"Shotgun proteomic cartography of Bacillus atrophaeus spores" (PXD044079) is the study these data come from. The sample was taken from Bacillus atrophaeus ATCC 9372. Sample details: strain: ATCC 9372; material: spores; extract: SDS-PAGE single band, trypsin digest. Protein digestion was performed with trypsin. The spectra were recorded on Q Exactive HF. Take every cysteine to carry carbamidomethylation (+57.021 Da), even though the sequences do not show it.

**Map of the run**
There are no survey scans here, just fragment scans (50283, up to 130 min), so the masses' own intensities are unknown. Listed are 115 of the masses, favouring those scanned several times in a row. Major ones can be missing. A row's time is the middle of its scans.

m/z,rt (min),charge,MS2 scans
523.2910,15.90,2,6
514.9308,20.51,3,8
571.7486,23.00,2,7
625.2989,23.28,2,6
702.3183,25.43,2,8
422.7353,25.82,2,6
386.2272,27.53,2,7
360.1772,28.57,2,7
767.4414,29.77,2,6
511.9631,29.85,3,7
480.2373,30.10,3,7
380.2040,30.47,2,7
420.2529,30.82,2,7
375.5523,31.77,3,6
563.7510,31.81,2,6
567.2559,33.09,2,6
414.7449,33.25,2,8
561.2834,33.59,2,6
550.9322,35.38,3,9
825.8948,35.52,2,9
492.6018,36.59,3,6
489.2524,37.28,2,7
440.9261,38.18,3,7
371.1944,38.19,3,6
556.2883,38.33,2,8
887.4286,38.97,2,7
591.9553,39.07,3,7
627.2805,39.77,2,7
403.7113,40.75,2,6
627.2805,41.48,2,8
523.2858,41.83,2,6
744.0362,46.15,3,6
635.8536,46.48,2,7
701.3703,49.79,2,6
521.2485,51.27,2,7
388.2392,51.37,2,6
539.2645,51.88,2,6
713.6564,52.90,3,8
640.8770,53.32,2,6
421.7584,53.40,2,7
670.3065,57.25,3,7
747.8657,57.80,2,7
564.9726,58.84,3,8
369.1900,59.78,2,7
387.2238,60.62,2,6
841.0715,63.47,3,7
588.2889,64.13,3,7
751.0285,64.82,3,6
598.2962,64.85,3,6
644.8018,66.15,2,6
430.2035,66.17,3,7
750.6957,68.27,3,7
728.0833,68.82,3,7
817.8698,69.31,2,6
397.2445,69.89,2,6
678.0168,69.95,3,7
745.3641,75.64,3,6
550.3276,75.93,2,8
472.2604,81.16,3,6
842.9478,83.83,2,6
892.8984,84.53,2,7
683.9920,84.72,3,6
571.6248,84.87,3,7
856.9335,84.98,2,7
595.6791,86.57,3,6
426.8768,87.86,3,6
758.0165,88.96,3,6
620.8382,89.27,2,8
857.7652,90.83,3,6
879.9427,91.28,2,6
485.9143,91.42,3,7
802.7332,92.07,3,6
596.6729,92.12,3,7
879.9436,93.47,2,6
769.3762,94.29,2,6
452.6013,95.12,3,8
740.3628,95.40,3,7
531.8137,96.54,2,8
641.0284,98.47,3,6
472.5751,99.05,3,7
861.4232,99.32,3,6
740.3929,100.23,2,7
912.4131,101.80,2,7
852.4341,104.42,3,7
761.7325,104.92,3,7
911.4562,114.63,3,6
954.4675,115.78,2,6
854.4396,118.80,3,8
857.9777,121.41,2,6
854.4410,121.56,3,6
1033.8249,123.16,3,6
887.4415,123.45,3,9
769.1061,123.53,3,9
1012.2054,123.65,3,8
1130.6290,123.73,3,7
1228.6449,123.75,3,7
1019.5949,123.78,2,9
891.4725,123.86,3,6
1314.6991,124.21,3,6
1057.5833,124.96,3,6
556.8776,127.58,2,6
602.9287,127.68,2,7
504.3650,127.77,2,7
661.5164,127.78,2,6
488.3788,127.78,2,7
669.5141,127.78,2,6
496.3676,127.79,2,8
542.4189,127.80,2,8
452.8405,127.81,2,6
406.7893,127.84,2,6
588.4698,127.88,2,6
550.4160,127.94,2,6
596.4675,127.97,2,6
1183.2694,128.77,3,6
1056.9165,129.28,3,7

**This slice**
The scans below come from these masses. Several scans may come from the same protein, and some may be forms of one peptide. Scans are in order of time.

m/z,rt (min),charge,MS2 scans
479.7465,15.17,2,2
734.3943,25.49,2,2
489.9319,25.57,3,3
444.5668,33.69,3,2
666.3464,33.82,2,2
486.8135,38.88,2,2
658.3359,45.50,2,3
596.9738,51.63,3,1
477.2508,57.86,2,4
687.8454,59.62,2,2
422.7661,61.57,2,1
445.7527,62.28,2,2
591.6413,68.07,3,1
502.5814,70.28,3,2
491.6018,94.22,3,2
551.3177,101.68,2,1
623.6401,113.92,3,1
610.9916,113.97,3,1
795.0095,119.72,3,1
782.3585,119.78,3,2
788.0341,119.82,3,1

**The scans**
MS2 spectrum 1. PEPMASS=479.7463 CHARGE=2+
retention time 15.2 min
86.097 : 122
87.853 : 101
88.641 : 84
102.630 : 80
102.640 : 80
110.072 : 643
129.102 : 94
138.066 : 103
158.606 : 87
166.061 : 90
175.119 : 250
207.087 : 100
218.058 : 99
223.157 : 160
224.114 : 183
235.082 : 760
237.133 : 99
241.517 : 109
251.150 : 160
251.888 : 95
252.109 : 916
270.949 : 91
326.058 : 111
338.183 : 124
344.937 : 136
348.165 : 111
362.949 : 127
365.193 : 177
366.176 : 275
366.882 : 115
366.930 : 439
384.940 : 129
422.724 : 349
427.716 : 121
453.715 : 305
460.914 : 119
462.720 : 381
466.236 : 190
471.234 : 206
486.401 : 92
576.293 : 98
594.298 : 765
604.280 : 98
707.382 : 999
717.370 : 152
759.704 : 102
Fragment assignments: 175.119 y1, 338.183 y2, 466.236 y3, 594.298 y4, 707.382 y5, 422.724 y6 2+, 252.109 b2, 365.193 b3, 235.082 b2-NH3, 348.165 b3-NH3, 604.280 b5-NH3, 224.114 a2, 471.234 precursor-NH3 2+, 223.157 internal HL-CO, 251.150 internal HL, 86.097 imm L/I, 110.072 imm H
Leading candidate: NHLQQYR
Estimated probability: 0.99
Next best: none

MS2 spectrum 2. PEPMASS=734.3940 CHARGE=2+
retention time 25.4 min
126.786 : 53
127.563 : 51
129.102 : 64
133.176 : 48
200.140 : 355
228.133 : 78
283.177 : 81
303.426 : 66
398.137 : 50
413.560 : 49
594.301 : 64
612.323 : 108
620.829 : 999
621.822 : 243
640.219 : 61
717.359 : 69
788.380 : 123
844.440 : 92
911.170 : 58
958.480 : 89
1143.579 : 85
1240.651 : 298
Fragment assignments: 594.301 y4, 844.440 y6, 958.480 y7, 1143.579 y9, 1240.651 y10, 620.829 y10 2+, 228.133 b2, 612.323 y10-NH3 2+, 200.140 a2, 283.177 internal PGK
Leading candidate: NIPGKNHLQQYR
Estimated probability: 0.90
Next best: none

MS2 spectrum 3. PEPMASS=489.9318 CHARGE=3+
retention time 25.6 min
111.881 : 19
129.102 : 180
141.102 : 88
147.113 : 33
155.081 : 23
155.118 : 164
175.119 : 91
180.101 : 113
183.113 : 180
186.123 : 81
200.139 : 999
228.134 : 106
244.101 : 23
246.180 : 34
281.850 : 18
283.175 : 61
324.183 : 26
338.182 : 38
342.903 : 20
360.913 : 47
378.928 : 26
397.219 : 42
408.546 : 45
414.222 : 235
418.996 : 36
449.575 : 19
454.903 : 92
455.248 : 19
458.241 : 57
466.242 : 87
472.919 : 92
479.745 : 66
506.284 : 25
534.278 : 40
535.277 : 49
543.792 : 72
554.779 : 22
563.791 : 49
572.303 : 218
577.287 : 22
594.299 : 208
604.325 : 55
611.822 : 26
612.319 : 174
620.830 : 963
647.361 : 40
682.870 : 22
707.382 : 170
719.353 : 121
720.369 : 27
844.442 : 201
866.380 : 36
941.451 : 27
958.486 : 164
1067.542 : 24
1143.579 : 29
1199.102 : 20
Same neutral mass as scan 2, at another charge and at about the same time. Recurring here: scan 2's b2, y4, y6, y7 and y10 2+.
Fragment assignments: 175.119 y1, 338.182 y2, 466.242 y3, 594.299 y4, 707.382 y5, 844.442 y6, 958.486 y7, 479.745 y7 2+, 543.792 y8 2+, 572.303 y9 2+, 620.830 y10 2+, 414.222 y10 3+, 228.134 b2, 941.451 y7-NH3, 535.277 y8-NH3 2+, 563.791 y9-NH3 2+, 612.319 y10-NH3 2+, 200.139 a2, 155.081 internal PG, 186.123 internal GK, 283.175 internal PGK, 397.219 internal PGKN, 534.278 internal PGKNH, 647.361 internal PGKNHL
Leading candidate: NIPGKNHLQQYR
Estimated probability: 0.99
Next best: none

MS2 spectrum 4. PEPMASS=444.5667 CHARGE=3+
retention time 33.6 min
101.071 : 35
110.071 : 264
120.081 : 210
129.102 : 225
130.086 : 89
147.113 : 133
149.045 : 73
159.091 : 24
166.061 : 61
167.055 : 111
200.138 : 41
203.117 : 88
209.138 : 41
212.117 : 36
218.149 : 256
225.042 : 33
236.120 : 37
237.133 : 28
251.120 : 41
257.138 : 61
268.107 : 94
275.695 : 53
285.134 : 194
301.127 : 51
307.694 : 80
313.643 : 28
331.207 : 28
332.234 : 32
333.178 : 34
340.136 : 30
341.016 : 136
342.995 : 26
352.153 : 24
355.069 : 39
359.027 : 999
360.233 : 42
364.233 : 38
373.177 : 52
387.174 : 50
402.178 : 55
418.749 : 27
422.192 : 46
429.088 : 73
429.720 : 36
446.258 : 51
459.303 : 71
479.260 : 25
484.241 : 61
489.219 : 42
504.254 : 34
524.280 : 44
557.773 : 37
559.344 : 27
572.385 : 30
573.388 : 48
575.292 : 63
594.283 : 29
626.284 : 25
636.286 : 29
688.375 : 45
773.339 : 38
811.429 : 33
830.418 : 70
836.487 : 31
Fragment assignments: 147.113 y1, 218.149 y2, 333.178 y3, 446.258 y4, 559.344 y5, 811.429 y7, 524.280 y9 2+, 285.134 b2, 422.192 b3, 636.286 b5, 773.339 b6, 387.174 b6 2+, 557.773 b9 2+, 129.102 y1-H2O, 130.086 y1-NH3, 200.138 y2-H2O, 257.138 a2, 364.233 internal HLL, 479.260 internal DHLL, 489.219 internal HHVD, 110.071 imm H, 120.081 imm F
Leading candidate: FHHVDHLLDAK
Estimated probability: 0.99
Next best: none
Looks chimeric with: HYTPEQLVGRK/3 at m/z 443.24, with 301.127 b2, 360.233 y3, 402.178 b3, 459.303 y4, 572.385 y5

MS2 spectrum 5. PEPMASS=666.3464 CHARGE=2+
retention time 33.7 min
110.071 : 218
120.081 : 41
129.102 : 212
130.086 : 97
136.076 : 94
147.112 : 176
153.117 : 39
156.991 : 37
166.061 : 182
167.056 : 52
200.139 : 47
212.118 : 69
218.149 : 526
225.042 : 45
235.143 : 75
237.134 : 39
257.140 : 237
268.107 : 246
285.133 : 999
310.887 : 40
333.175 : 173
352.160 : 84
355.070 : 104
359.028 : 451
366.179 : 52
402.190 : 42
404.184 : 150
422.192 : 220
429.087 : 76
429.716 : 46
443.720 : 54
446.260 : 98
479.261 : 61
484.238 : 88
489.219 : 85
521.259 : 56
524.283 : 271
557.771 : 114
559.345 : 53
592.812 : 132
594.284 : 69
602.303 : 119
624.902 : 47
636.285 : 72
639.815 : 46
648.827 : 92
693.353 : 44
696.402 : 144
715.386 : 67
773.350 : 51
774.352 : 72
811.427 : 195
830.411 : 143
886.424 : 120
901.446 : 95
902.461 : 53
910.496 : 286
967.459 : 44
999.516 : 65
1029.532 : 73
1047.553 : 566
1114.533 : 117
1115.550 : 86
Same neutral mass as scan 4, in a different charge state and at about the same time. The peaks in common include scan 4's b9 2+, y1, y2, y3, y4, y5, y7 and y9 2+.
Fragment assignments: 147.112 y1, 218.149 y2, 333.175 y3, 446.260 y4, 559.345 y5, 696.402 y6, 811.427 y7, 910.496 y8, 1047.553 y9, 524.283 y9 2+, 592.812 y10 2+, 285.133 b2, 422.192 b3, 521.259 b4, 636.285 b5, 773.350 b6, 886.424 b7, 443.720 b7 2+, 999.516 b8, 1114.533 b9, 557.771 b9 2+, 129.102 y1-H2O, 130.086 y1-NH3, 200.139 y2-H2O, 1029.532 y9-H2O, 404.184 b3-H2O, 257.140 a2, 237.134 internal HV, 352.160 internal HVD, 479.261 internal DHLL, 489.219 internal HHVD, 110.071 imm H, 120.081 imm F
Leading candidate: FHHVDHLLDAK
Estimated probability: 0.99
Next best: none

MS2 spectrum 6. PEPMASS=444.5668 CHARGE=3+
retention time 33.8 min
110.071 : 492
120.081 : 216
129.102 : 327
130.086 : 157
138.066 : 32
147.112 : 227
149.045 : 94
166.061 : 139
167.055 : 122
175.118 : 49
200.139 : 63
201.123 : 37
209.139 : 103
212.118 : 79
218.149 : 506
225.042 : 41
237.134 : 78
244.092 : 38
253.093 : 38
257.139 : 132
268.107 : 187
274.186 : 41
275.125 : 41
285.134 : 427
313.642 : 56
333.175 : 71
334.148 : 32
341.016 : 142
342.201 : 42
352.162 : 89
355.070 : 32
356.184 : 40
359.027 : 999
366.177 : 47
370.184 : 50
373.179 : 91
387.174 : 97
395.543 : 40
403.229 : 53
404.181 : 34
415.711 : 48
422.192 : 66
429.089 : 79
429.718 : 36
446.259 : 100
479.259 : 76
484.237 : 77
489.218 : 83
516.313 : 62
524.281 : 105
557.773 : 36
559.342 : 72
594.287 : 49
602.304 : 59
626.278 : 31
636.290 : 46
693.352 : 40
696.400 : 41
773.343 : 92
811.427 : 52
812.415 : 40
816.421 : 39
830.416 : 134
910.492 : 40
The same precursor as scan 4 and at about the same time. Recurring here: that scan's b9 2+, y1, y2, y3, y4, y5, y7 and y9 2+.
Fragment assignments: 147.112 y1, 218.149 y2, 333.175 y3, 446.259 y4, 559.342 y5, 696.400 y6, 811.427 y7, 910.492 y8, 524.281 y9 2+, 395.543 y10 3+, 285.134 b2, 422.192 b3, 636.290 b5, 773.343 b6, 387.174 b6 2+, 557.773 b9 2+, 129.102 y1-H2O, 130.086 y1-NH3, 200.139 y2-H2O, 201.123 y2-NH3, 404.181 b3-H2O, 257.139 a2, 209.139 internal HV-CO, 237.134 internal HV, 253.093 internal DH, 275.125 internal HH, 342.201 internal LLD, 352.162 internal HVD, 366.177 internal DHL, 479.259 internal DHLL, 489.218 internal HHVD, 110.071 imm H, 120.081 imm F
Leading candidate: FHHVDHLLDAK
Estimated probability: 0.99
Next best: none

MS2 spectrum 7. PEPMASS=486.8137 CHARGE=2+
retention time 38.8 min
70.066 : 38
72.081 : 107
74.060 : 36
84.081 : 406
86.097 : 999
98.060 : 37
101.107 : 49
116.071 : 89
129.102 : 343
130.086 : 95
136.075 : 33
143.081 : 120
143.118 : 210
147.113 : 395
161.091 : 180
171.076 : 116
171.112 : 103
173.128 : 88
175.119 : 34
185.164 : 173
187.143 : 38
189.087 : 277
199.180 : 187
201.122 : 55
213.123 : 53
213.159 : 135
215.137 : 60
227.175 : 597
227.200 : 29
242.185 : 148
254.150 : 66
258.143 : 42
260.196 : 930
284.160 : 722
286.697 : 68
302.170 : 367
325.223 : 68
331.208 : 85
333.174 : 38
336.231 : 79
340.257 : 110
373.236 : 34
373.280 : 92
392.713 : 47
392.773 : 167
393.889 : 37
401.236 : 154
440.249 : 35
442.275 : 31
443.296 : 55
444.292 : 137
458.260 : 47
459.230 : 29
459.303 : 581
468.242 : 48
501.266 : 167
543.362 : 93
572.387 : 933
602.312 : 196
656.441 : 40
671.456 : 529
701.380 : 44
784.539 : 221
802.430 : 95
Fragment assignments: 147.113 y1, 459.303 y4, 572.387 y5, 286.697 y5 2+, 671.456 y6, 336.231 y6 2+, 784.539 y7, 392.773 y7 2+, 443.296 y8 2+, 189.087 b2, 302.170 b3, 401.236 b4, 129.102 y1-H2O, 130.086 y1-NH3, 442.275 y4-NH3, 171.076 b2-H2O, 284.160 b3-H2O, 161.091 a2, 143.118 internal IG-CO, 171.112 internal IG, 185.164 internal LV-CO, 187.143 internal TL-CO, 213.159 internal LV, 215.137 internal TL, 72.081 imm V, 74.060 imm T, 84.081 imm K-NH3, 86.097 imm L/I, 101.107 imm K
Leading candidate: STLVIGVRK
Estimated probability: 0.99
Next best: none

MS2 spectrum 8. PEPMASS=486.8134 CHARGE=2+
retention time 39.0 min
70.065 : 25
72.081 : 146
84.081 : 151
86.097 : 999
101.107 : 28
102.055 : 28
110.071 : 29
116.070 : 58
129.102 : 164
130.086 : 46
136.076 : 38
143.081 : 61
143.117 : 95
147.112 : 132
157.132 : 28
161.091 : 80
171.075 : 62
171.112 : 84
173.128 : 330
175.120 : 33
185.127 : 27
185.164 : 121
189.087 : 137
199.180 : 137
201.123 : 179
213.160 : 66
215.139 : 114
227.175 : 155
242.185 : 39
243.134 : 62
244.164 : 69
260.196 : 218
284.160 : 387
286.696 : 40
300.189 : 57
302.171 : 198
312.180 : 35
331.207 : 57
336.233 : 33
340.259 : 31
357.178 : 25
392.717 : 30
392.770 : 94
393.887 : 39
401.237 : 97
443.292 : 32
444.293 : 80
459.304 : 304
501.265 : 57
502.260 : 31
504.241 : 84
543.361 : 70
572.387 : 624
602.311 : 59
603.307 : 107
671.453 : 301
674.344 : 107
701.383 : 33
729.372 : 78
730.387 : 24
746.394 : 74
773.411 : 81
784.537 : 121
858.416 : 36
The same precursor as scan 7 and at about the same time. Shared peaks include that scan's y4, y5, y5 2+, y6, y6 2+, y7, y7 2+ and y8 2+.
Fragment assignments: 147.112 y1, 459.304 y4, 572.387 y5, 286.696 y5 2+, 671.453 y6, 336.233 y6 2+, 784.537 y7, 392.770 y7 2+, 443.292 y8 2+, 189.087 b2, 302.171 b3, 401.237 b4, 129.102 y1-H2O, 130.086 y1-NH3, 171.075 b2-H2O, 284.160 b3-H2O, 161.091 a2, 143.117 internal IG-CO, 171.112 internal IG, 185.164 internal LV-CO, 213.160 internal LV, 215.139 internal TL, 72.081 imm V, 84.081 imm K-NH3, 86.097 imm L/I, 101.107 imm K
Leading candidate: STLVIGVRK
Estimated probability: 0.99
Next best: none
Looks chimeric with: SIVAVGNDAK/2 at m/z 487.27, with 201.123 b2, 300.189 b3, 504.241 y5, 603.307 y6, 674.344 y7, 773.411 y8

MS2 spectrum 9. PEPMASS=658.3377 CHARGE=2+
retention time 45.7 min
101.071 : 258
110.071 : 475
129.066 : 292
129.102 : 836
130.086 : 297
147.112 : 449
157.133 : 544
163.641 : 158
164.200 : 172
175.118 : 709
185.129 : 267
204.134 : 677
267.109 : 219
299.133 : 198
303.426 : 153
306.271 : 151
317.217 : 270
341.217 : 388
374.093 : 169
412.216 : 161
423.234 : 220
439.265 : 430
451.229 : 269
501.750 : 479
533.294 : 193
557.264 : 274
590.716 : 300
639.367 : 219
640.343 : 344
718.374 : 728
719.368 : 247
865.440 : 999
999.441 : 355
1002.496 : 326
Fragment assignments: 147.112 y1, 204.134 y2, 317.217 y3, 533.294 y5, 718.374 y7, 865.440 y8, 1002.496 y9, 501.750 y9 2+, 185.129 b2, 451.229 b4, 999.441 b9, 129.102 y1-H2O, 130.086 y1-NH3, 557.264 y10-H2O 2+, 157.133 a2, 423.234 a4, 267.109 internal EH, 101.071 imm Q, 110.071 imm H
Leading candidate: AIEHFGQSELGK
Estimated probability: 0.99
Next best: none

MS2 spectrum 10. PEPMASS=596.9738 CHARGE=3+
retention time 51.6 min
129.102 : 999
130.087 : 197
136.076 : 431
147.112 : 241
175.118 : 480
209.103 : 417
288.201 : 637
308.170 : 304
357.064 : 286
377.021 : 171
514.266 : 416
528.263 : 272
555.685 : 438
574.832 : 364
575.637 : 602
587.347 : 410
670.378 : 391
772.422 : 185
Fragment assignments: 175.118 y1, 288.201 y2, 587.347 y5, 514.266 b4, 528.263 b8 2+, 575.637 precursor-CH4SO 3+
Leading candidate: ELRDKFEHM[Oxidation]GIEIR
Estimated probability: 0.90
Next best: none

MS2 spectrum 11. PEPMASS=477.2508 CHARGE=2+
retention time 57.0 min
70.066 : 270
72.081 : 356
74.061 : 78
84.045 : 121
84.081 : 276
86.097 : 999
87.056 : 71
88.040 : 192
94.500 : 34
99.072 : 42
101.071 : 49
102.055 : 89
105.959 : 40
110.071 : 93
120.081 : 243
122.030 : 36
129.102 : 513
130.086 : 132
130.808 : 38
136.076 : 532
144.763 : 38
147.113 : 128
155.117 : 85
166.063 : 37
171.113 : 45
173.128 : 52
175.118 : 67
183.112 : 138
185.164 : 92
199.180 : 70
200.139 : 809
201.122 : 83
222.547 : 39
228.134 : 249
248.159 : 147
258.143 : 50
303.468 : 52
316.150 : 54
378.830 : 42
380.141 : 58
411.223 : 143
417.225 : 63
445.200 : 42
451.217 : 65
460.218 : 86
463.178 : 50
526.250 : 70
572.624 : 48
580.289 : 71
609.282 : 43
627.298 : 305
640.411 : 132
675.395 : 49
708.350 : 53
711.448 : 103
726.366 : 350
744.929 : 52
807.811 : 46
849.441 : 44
Fragment assignments: 147.113 y1, 248.159 y2, 411.223 y3, 526.250 y4, 627.298 y5, 726.366 y6, 228.134 b2, 129.102 y1-H2O, 130.086 y1-NH3, 609.282 y5-H2O, 708.350 y6-H2O, 87.056 a1, 200.139 a2, 173.128 internal VT-CO, 183.112 internal VT-H2O, 201.122 internal VT, 316.150 internal VTD, 380.141 internal TDY, 72.081 imm V, 74.061 imm T, 84.081 imm K-NH3, 86.097 imm L/I, 88.040 imm D, 136.076 imm Y
Leading candidate: NLVTDYTK
Estimated probability: 0.99
Next best: none

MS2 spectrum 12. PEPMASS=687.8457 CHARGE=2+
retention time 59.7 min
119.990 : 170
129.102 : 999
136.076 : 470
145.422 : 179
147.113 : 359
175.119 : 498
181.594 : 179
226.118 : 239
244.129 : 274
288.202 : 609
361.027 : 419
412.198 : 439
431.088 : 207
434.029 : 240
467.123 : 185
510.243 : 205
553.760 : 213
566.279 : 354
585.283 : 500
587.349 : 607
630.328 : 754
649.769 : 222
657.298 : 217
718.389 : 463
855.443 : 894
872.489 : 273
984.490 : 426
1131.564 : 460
Against scan 10, the neutral mass is about 414.22 Da lighter. Recurring here: that scan's y1, y2 and y5.
Fragment assignments: 175.119 y1, 288.202 y2, 587.349 y5, 718.389 y6, 855.443 y7, 984.490 y8, 1131.564 y9, 566.279 y9 2+, 630.328 y10 2+, 244.129 b2, 657.298 b5, 226.118 b2-H2O
Leading candidate: DKFEHMGIEIR
Estimated probability: 0.99
Next best: none

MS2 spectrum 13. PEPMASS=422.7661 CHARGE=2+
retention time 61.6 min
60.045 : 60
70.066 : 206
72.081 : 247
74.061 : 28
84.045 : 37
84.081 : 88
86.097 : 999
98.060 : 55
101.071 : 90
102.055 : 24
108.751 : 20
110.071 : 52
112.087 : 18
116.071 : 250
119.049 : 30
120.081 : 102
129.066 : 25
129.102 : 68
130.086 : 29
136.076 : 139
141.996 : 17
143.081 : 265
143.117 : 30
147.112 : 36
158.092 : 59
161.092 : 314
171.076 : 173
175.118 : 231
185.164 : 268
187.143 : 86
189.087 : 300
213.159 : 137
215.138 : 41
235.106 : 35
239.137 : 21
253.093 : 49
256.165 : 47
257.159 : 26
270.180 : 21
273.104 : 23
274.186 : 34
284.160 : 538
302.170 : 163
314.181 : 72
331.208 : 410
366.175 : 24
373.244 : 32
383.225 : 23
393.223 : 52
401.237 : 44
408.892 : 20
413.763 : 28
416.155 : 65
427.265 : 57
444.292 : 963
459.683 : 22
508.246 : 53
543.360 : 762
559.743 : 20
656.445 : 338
Against scan 8, the neutral mass is about 128.09 Da lighter. Recurring here: that scan's b2, b3 and b4. Moved by the same mass: that scan's y4 to 331.208 (y3 here), y5 to 444.292 (y4 here), y6 to 543.360 (y5 here), y7 to 656.445 (y6 here).
Fragment assignments: 175.118 y1, 274.186 y2, 331.208 y3, 444.292 y4, 543.360 y5, 656.445 y6, 189.087 b2, 302.170 b3, 401.237 b4, 158.092 y1-NH3, 257.159 y2-NH3, 314.181 y3-NH3, 427.265 y4-NH3, 171.076 b2-H2O, 284.160 b3-H2O, 383.225 b4-H2O, 60.045 a1, 161.092 a2, 373.244 a4, 413.763 precursor-H2O 2+, 185.164 internal LV-CO, 187.143 internal TL-CO, 213.159 internal LV, 215.138 internal TL, 270.180 internal VIG, 72.081 imm V, 74.061 imm T, 86.097 imm L/I, 112.087 imm R-NH3
Leading candidate: STLVIGVR
Estimated probability: 0.99
Next best: none

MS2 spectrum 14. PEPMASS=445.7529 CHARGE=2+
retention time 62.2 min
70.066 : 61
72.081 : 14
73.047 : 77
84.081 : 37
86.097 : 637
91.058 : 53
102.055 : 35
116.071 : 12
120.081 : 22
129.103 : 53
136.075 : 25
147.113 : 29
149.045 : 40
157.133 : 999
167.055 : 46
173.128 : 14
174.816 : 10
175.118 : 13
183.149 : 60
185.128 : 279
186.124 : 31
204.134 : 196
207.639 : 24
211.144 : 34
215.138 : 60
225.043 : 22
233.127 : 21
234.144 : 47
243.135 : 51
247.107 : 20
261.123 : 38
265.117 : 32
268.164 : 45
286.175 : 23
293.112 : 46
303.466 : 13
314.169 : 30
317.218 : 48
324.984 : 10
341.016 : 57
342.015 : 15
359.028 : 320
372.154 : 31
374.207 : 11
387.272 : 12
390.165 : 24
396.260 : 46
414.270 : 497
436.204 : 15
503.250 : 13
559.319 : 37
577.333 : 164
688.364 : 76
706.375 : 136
Fragment assignments: 147.113 y1, 204.134 y2, 317.218 y3, 414.270 y4, 207.639 y4 2+, 577.333 y5, 706.375 y6, 185.128 b2, 314.169 b3, 129.103 y1-H2O, 186.124 y2-H2O, 396.260 y4-H2O, 688.364 y6-H2O, 157.133 a2, 286.175 a3, 183.149 internal PL-CO, 211.144 internal PL, 215.138 internal LE-CO, 233.127 internal YP-CO, 243.135 internal LE, 261.123 internal YP, 265.117 internal EY-CO, 268.164 internal PLG, 293.112 internal EY, 372.154 internal EYP-H2O, 374.207 internal YPL, 390.165 internal EYP, 503.250 internal LEYP, 70.066 imm P, 84.081 imm K-NH3, 86.097 imm L/I, 102.055 imm E, 136.075 imm Y
Leading candidate: ALEYPLGK
Estimated probability: 0.99
Next best: none

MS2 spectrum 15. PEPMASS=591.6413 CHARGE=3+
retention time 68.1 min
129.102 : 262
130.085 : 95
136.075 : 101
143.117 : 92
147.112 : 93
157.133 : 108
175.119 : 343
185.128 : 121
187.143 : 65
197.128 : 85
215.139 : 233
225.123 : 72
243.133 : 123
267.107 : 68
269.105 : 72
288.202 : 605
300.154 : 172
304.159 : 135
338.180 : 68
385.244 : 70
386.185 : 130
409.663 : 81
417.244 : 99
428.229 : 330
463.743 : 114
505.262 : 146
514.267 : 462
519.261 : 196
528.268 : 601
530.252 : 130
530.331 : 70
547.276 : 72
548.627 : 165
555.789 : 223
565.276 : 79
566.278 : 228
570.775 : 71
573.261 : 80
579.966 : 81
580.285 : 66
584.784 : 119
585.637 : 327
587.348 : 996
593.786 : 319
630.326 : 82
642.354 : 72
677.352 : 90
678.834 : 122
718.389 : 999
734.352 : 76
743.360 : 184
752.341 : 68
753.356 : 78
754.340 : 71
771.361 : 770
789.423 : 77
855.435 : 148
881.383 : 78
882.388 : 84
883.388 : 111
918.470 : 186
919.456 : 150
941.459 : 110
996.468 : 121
Compared with scan 10, the neutral mass is about 16.00 Da lighter. Recurring here: that scan's b4, b8 2+, y1, y2 and y5.
Fragment assignments: 175.119 y1, 288.202 y2, 417.244 y3, 530.331 y4, 587.348 y5, 718.389 y6, 855.435 y7, 428.229 y7 2+, 566.278 y9 2+, 630.326 y10 2+, 548.627 y13 3+, 243.133 b2, 514.267 b4, 642.354 b5, 789.423 b6, 918.470 b7, 528.268 b8 2+, 593.786 b9 2+, 678.834 b11 2+, 743.360 b12 2+, 225.123 b2-H2O, 519.261 b8-H2O 2+, 584.784 b9-H2O 2+, 734.352 b12-H2O 2+, 215.139 a2, 585.637 precursor-H2O 3+, 267.107 internal EH, 269.105 internal HM, 300.154 internal GIE
Leading candidate: ELRDKFEHMGIEIR
Estimated probability: 0.99
Next best: none

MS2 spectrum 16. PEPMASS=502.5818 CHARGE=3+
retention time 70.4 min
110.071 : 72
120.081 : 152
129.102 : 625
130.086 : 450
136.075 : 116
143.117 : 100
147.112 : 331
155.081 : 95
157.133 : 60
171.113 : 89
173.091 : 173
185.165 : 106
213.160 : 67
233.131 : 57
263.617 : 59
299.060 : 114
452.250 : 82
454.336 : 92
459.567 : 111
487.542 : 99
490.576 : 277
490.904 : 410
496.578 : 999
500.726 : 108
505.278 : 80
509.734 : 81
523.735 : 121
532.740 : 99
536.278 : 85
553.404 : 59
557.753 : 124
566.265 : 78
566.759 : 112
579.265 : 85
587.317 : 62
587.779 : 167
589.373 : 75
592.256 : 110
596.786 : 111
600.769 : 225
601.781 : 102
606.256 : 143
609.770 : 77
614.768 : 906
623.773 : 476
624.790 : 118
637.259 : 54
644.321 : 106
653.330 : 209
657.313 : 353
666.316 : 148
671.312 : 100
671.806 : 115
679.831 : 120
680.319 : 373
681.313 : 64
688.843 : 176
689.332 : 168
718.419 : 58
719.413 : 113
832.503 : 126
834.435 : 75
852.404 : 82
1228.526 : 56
Fragment assignments: nothing assigned
Leading candidate: unknown

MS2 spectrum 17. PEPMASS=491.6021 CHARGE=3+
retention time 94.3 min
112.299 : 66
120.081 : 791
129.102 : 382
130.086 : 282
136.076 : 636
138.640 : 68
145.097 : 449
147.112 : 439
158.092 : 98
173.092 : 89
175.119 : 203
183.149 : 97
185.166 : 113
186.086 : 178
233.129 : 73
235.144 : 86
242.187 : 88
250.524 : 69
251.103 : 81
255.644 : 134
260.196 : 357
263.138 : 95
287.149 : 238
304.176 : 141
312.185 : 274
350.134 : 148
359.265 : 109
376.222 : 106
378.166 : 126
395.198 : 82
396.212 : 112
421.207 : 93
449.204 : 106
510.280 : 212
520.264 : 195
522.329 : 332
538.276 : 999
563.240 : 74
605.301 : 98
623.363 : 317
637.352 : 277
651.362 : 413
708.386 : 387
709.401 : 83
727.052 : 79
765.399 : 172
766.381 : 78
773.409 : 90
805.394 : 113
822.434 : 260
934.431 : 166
Fragment assignments: 147.112 y1, 260.196 y2, 359.265 y3, 522.329 y4, 637.352 y5, 708.386 y6, 822.434 y7, 304.176 b2, 538.276 b4, 651.362 b5, 765.399 b6, 129.102 y1-H2O, 130.086 y1-NH3, 242.187 y2-H2O, 287.149 b2-NH3, 520.264 b4-H2O, 934.431 b8-NH3, 510.280 a4, 623.363 a5, 158.092 internal NA-CO, 186.086 internal NA, 235.144 internal YV-CO, 263.138 internal YV, 350.134 internal ADY, 376.222 internal YVI, 378.166 internal DYV, 449.204 internal ADYV, 120.081 imm F, 136.076 imm Y
Leading candidate: FRFSINADYVIK
Estimated probability: 0.99
Next best: none

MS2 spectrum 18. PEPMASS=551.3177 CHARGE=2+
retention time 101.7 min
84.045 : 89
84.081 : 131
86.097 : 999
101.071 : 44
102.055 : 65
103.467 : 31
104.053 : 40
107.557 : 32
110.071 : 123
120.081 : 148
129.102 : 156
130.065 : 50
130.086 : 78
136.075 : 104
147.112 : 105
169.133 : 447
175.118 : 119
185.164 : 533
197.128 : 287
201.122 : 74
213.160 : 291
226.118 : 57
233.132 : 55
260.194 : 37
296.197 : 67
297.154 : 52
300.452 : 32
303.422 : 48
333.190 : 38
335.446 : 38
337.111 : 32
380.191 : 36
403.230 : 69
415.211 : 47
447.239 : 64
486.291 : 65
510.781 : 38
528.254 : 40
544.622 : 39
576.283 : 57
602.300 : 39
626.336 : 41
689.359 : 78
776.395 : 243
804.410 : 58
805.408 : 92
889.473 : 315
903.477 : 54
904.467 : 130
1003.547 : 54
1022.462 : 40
Fragment assignments: 147.112 y1, 333.190 y2, 447.239 y3, 576.283 y4, 689.359 y5, 776.395 y6, 889.473 y7, 213.160 b2, 129.102 y1-H2O, 130.086 y1-NH3, 380.191 y6-NH3 2+, 185.164 a2, 201.122 internal IS, 84.045 imm E-H2O, 84.081 imm K-NH3, 86.097 imm L/I, 102.055 imm E
Leading candidate: LVISLENWK
Estimated probability: 0.99
Next best: none

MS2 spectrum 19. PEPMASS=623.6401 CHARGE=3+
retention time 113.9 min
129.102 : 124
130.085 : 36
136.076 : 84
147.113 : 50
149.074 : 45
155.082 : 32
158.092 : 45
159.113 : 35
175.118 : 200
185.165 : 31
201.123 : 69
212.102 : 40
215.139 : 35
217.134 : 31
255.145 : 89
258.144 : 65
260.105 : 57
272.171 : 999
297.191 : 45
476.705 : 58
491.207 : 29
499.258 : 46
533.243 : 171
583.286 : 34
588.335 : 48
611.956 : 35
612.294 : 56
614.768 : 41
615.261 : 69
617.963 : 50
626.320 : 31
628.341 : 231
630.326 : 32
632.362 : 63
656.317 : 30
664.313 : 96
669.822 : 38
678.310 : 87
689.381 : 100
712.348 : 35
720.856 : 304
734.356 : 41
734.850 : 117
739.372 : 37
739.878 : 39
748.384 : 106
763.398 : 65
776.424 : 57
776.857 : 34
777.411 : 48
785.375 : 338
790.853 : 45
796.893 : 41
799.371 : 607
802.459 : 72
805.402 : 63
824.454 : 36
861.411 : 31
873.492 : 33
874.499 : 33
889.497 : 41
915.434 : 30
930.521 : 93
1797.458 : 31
Fragment assignments: nothing assigned
Leading candidate: unidentified

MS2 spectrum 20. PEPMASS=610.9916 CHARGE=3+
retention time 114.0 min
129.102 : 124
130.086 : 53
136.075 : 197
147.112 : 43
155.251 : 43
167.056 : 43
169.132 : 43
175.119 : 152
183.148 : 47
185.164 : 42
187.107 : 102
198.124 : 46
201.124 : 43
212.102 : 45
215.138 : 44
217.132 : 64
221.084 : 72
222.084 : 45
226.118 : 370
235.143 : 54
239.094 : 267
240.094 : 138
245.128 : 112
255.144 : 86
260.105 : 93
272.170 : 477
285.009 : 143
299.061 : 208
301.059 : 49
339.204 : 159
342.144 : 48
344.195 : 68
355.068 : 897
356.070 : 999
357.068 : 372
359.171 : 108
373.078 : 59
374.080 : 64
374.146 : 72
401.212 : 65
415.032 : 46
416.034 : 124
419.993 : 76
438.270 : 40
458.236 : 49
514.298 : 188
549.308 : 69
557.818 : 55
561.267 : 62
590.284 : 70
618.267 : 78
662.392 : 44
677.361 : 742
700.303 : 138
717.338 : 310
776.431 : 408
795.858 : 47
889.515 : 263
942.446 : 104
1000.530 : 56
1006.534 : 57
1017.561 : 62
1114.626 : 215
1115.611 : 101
Fragment assignments: 175.119 y1, 272.170 y2, 401.212 y3, 514.298 y4, 677.361 y5, 776.431 y6, 889.515 y7, 1017.561 y8, 1114.626 y9, 557.818 y9 2+, 260.105 b2, 374.146 b3, 618.267 b5, 717.338 b6, 942.446 b8, 255.144 y2-NH3, 1000.530 y8-NH3, 549.308 y9-NH3 2+, 700.303 b6-NH3, 198.124 internal PQ-CO, 212.102 internal NP, 217.132 internal PF-CO, 226.118 internal PQ, 245.128 internal PF, 339.204 internal PQL, 344.195 internal PFV, 359.171 internal NPF, 438.270 internal VPQL, 458.236 internal NPFV, 136.075 imm Y
Leading candidate: MQNPFVPQLVYIEPR
Estimated probability: 0.99
Next best: none

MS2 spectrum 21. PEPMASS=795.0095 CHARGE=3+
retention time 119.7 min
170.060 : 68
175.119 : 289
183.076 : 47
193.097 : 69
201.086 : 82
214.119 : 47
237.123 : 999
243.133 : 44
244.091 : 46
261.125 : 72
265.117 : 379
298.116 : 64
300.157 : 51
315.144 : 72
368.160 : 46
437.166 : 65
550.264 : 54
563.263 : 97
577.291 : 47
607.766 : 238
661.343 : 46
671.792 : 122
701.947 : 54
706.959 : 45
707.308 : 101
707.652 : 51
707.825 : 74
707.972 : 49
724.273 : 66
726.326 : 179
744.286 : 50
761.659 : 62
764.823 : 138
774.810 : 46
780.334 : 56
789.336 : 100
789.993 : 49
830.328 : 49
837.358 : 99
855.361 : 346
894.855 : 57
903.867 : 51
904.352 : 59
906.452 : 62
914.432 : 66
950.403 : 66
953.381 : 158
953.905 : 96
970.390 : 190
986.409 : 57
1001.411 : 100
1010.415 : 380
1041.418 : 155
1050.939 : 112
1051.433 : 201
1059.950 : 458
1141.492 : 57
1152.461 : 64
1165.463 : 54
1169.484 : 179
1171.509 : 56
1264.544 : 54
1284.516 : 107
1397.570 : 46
Fragment assignments: 175.119 y1, 563.263 y4, 726.326 y5, 855.361 y6, 970.390 y7, 1041.418 y8, 1169.484 y9, 1284.516 y10, 903.867 y14 2+, 1010.415 y16 2+, 1059.950 y17 2+, 1141.492 y18 2+, 265.117 b2, 577.291 b5, 744.286 b6, 986.409 b8, 837.358 y6-H2O, 953.381 y7-NH3, 1152.461 y9-NH3, 894.855 y14-H2O 2+, 1001.411 y16-H2O 2+, 1050.939 y17-H2O 2+, 1051.433 y17-NH3 2+, 237.123 a2, 789.336 precursor-NH3 3+, 214.119 internal VN, 243.133 internal EI, 244.091 internal DQ
Leading candidate: TYVNVEEILDQADEYMQER and a potassium ion in place of a proton (+37.956 Da), position not fixed by the fragments
Estimated probability: 0.90
Next best: none

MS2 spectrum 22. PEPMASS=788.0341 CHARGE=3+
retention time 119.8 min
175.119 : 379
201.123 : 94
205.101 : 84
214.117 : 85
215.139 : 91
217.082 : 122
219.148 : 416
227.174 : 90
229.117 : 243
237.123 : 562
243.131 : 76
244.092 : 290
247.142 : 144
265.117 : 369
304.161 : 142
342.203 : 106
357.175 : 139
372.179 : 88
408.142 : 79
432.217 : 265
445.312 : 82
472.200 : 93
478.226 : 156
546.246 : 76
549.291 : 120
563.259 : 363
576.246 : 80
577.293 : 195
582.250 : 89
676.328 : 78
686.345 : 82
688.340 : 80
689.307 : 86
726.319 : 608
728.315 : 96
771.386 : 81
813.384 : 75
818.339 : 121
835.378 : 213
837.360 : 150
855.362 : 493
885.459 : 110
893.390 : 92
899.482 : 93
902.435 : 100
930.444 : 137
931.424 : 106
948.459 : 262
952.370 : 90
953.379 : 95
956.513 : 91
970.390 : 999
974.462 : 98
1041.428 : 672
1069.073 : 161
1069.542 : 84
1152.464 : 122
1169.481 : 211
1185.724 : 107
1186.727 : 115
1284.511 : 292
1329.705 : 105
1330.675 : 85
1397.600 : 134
Fragment assignments: 175.119 y1, 304.161 y2, 432.217 y3, 265.117 b2, 478.226 b4, 577.293 b5, 835.378 b7, 948.459 b8, 689.307 b6-NH3, 930.444 b8-H2O, 931.424 b8-NH3, 237.123 a2, 342.203 internal ILD, 357.175 internal LDQ, 472.200 internal NVEE
Leading candidate: TYVNVEEILDQADEYM[Oxidation]QER via the M+1 peak
Estimated probability: 0.85
Next best: none

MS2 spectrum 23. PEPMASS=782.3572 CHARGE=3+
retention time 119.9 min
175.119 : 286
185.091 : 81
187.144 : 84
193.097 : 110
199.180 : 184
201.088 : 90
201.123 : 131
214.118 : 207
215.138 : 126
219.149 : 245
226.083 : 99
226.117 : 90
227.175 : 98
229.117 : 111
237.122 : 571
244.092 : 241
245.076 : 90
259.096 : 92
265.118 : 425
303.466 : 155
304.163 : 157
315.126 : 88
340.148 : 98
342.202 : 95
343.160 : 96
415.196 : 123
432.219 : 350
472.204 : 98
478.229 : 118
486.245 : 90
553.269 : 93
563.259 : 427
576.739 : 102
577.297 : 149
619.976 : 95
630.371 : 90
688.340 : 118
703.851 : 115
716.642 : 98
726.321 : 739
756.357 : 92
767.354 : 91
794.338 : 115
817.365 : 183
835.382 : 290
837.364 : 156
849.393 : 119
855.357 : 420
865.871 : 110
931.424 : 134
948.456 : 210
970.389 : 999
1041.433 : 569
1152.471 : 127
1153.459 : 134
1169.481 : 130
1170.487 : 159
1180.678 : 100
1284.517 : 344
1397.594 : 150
Compared with scan 21, this peptide measures about 37.96 Da lighter. Shared peaks include that scan's y1, y4, y5, y6, y7, y8, y9 and y10. Shifted by that mass: scan 21's b8 to 948.456.
Fragment assignments: 175.119 y1, 304.163 y2, 432.219 y3, 563.259 y4, 726.321 y5, 855.357 y6, 970.389 y7, 1041.433 y8, 1169.481 y9, 1284.517 y10, 1397.594 y11, 265.118 b2, 478.229 b4, 577.297 b5, 835.382 b7, 948.456 b8, 415.196 y3-NH3, 837.364 y6-H2O, 1152.471 y9-NH3, 576.739 y9-NH3 2+, 817.365 b7-H2O, 237.122 a2, 199.180 internal IL-CO, 201.123 internal VE-CO, 214.118 internal VN, 227.175 internal IL, 229.117 internal VE, 244.092 internal DQ, 245.076 internal DE, 342.202 internal ILD, 343.160 internal NVE, 472.204 internal NVEE, 1170.487 y9 isotope
Leading candidate: TYVNVEEILDQADEYMQER
Estimated probability: 0.99
Next best: none

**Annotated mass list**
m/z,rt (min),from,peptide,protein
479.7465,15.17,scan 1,NHLQQYR,Spore photoproduct lyase (A0ABM5LVC8)
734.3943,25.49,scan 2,NIPGKNHLQQYR,Spore photoproduct lyase (A0ABM5LVC8)
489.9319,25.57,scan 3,NIPGKNHLQQYR,Spore photoproduct lyase (A0ABM5LVC8)
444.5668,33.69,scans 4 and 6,FHHVDHLLDAK,Spore photoproduct lyase (A0ABM5LVC8)
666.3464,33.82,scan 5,FHHVDHLLDAK,Spore photoproduct lyase (A0ABM5LVC8)
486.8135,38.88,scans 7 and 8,STLVIGVRK,Spore photoproduct lyase (A0ABM5LVC8)
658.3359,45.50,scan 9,AIEHFGQSELGK,Spore photoproduct lyase (A0ABM5LVC8)
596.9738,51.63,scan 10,ELRDKFEHM[Oxidation]GIEIR,Spore photoproduct lyase (A0ABM5LVC8)
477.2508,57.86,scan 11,NLVTDYTK,Choline esterase (A0ABM5LX36)
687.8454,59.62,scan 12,DKFEHMGIEIR,Spore photoproduct lyase (A0ABM5LVC8)
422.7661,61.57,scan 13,STLVIGVR,Spore photoproduct lyase (A0ABM5LVC8)
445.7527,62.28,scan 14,ALEYPLGK,Spore photoproduct lyase (A0ABM5LVC8)
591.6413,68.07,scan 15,ELRDKFEHMGIEIR,Spore photoproduct lyase (A0ABM5LVC8)
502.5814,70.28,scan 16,not assigned,-
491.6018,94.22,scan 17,FRFSINADYVIK,Spore photoproduct lyase (A0ABM5LVC8)
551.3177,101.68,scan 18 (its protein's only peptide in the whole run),LVISLENWK,YkoN (A0ABN3Z743) (rests on one peptide)
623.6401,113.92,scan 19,not assigned,-
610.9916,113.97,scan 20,MQNPFVPQLVYIEPR,Spore photoproduct lyase (A0ABM5LVC8)
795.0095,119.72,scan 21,TYVNVEEILDQADEYMQER with a potassium ion in place of a proton (+37.956 Da); the site is not settled,Spore photoproduct lyase (A0ABM5LVC8)
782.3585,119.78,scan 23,TYVNVEEILDQADEYMQER,Spore photoproduct lyase (A0ABM5LVC8)
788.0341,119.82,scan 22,TYVNVEEILDQADEYM[Oxidation]QER via the M+1 peak,Spore photoproduct lyase (A0ABM5LVC8)

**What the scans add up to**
- Scans 1, 2, 3, 4, 5, 6, 7, 8, 9, 10, 12, 13, 14, 15, 17, 20, 21, 22 and 23: 12 peptides of Spore photoproduct lyase (BATR1942_04730, A0ABM5LVC8). These scans cover residues 1-37, 47-58, 62-70, 112-130, 158-169, 176-186 and 193-204 of its 342 residues.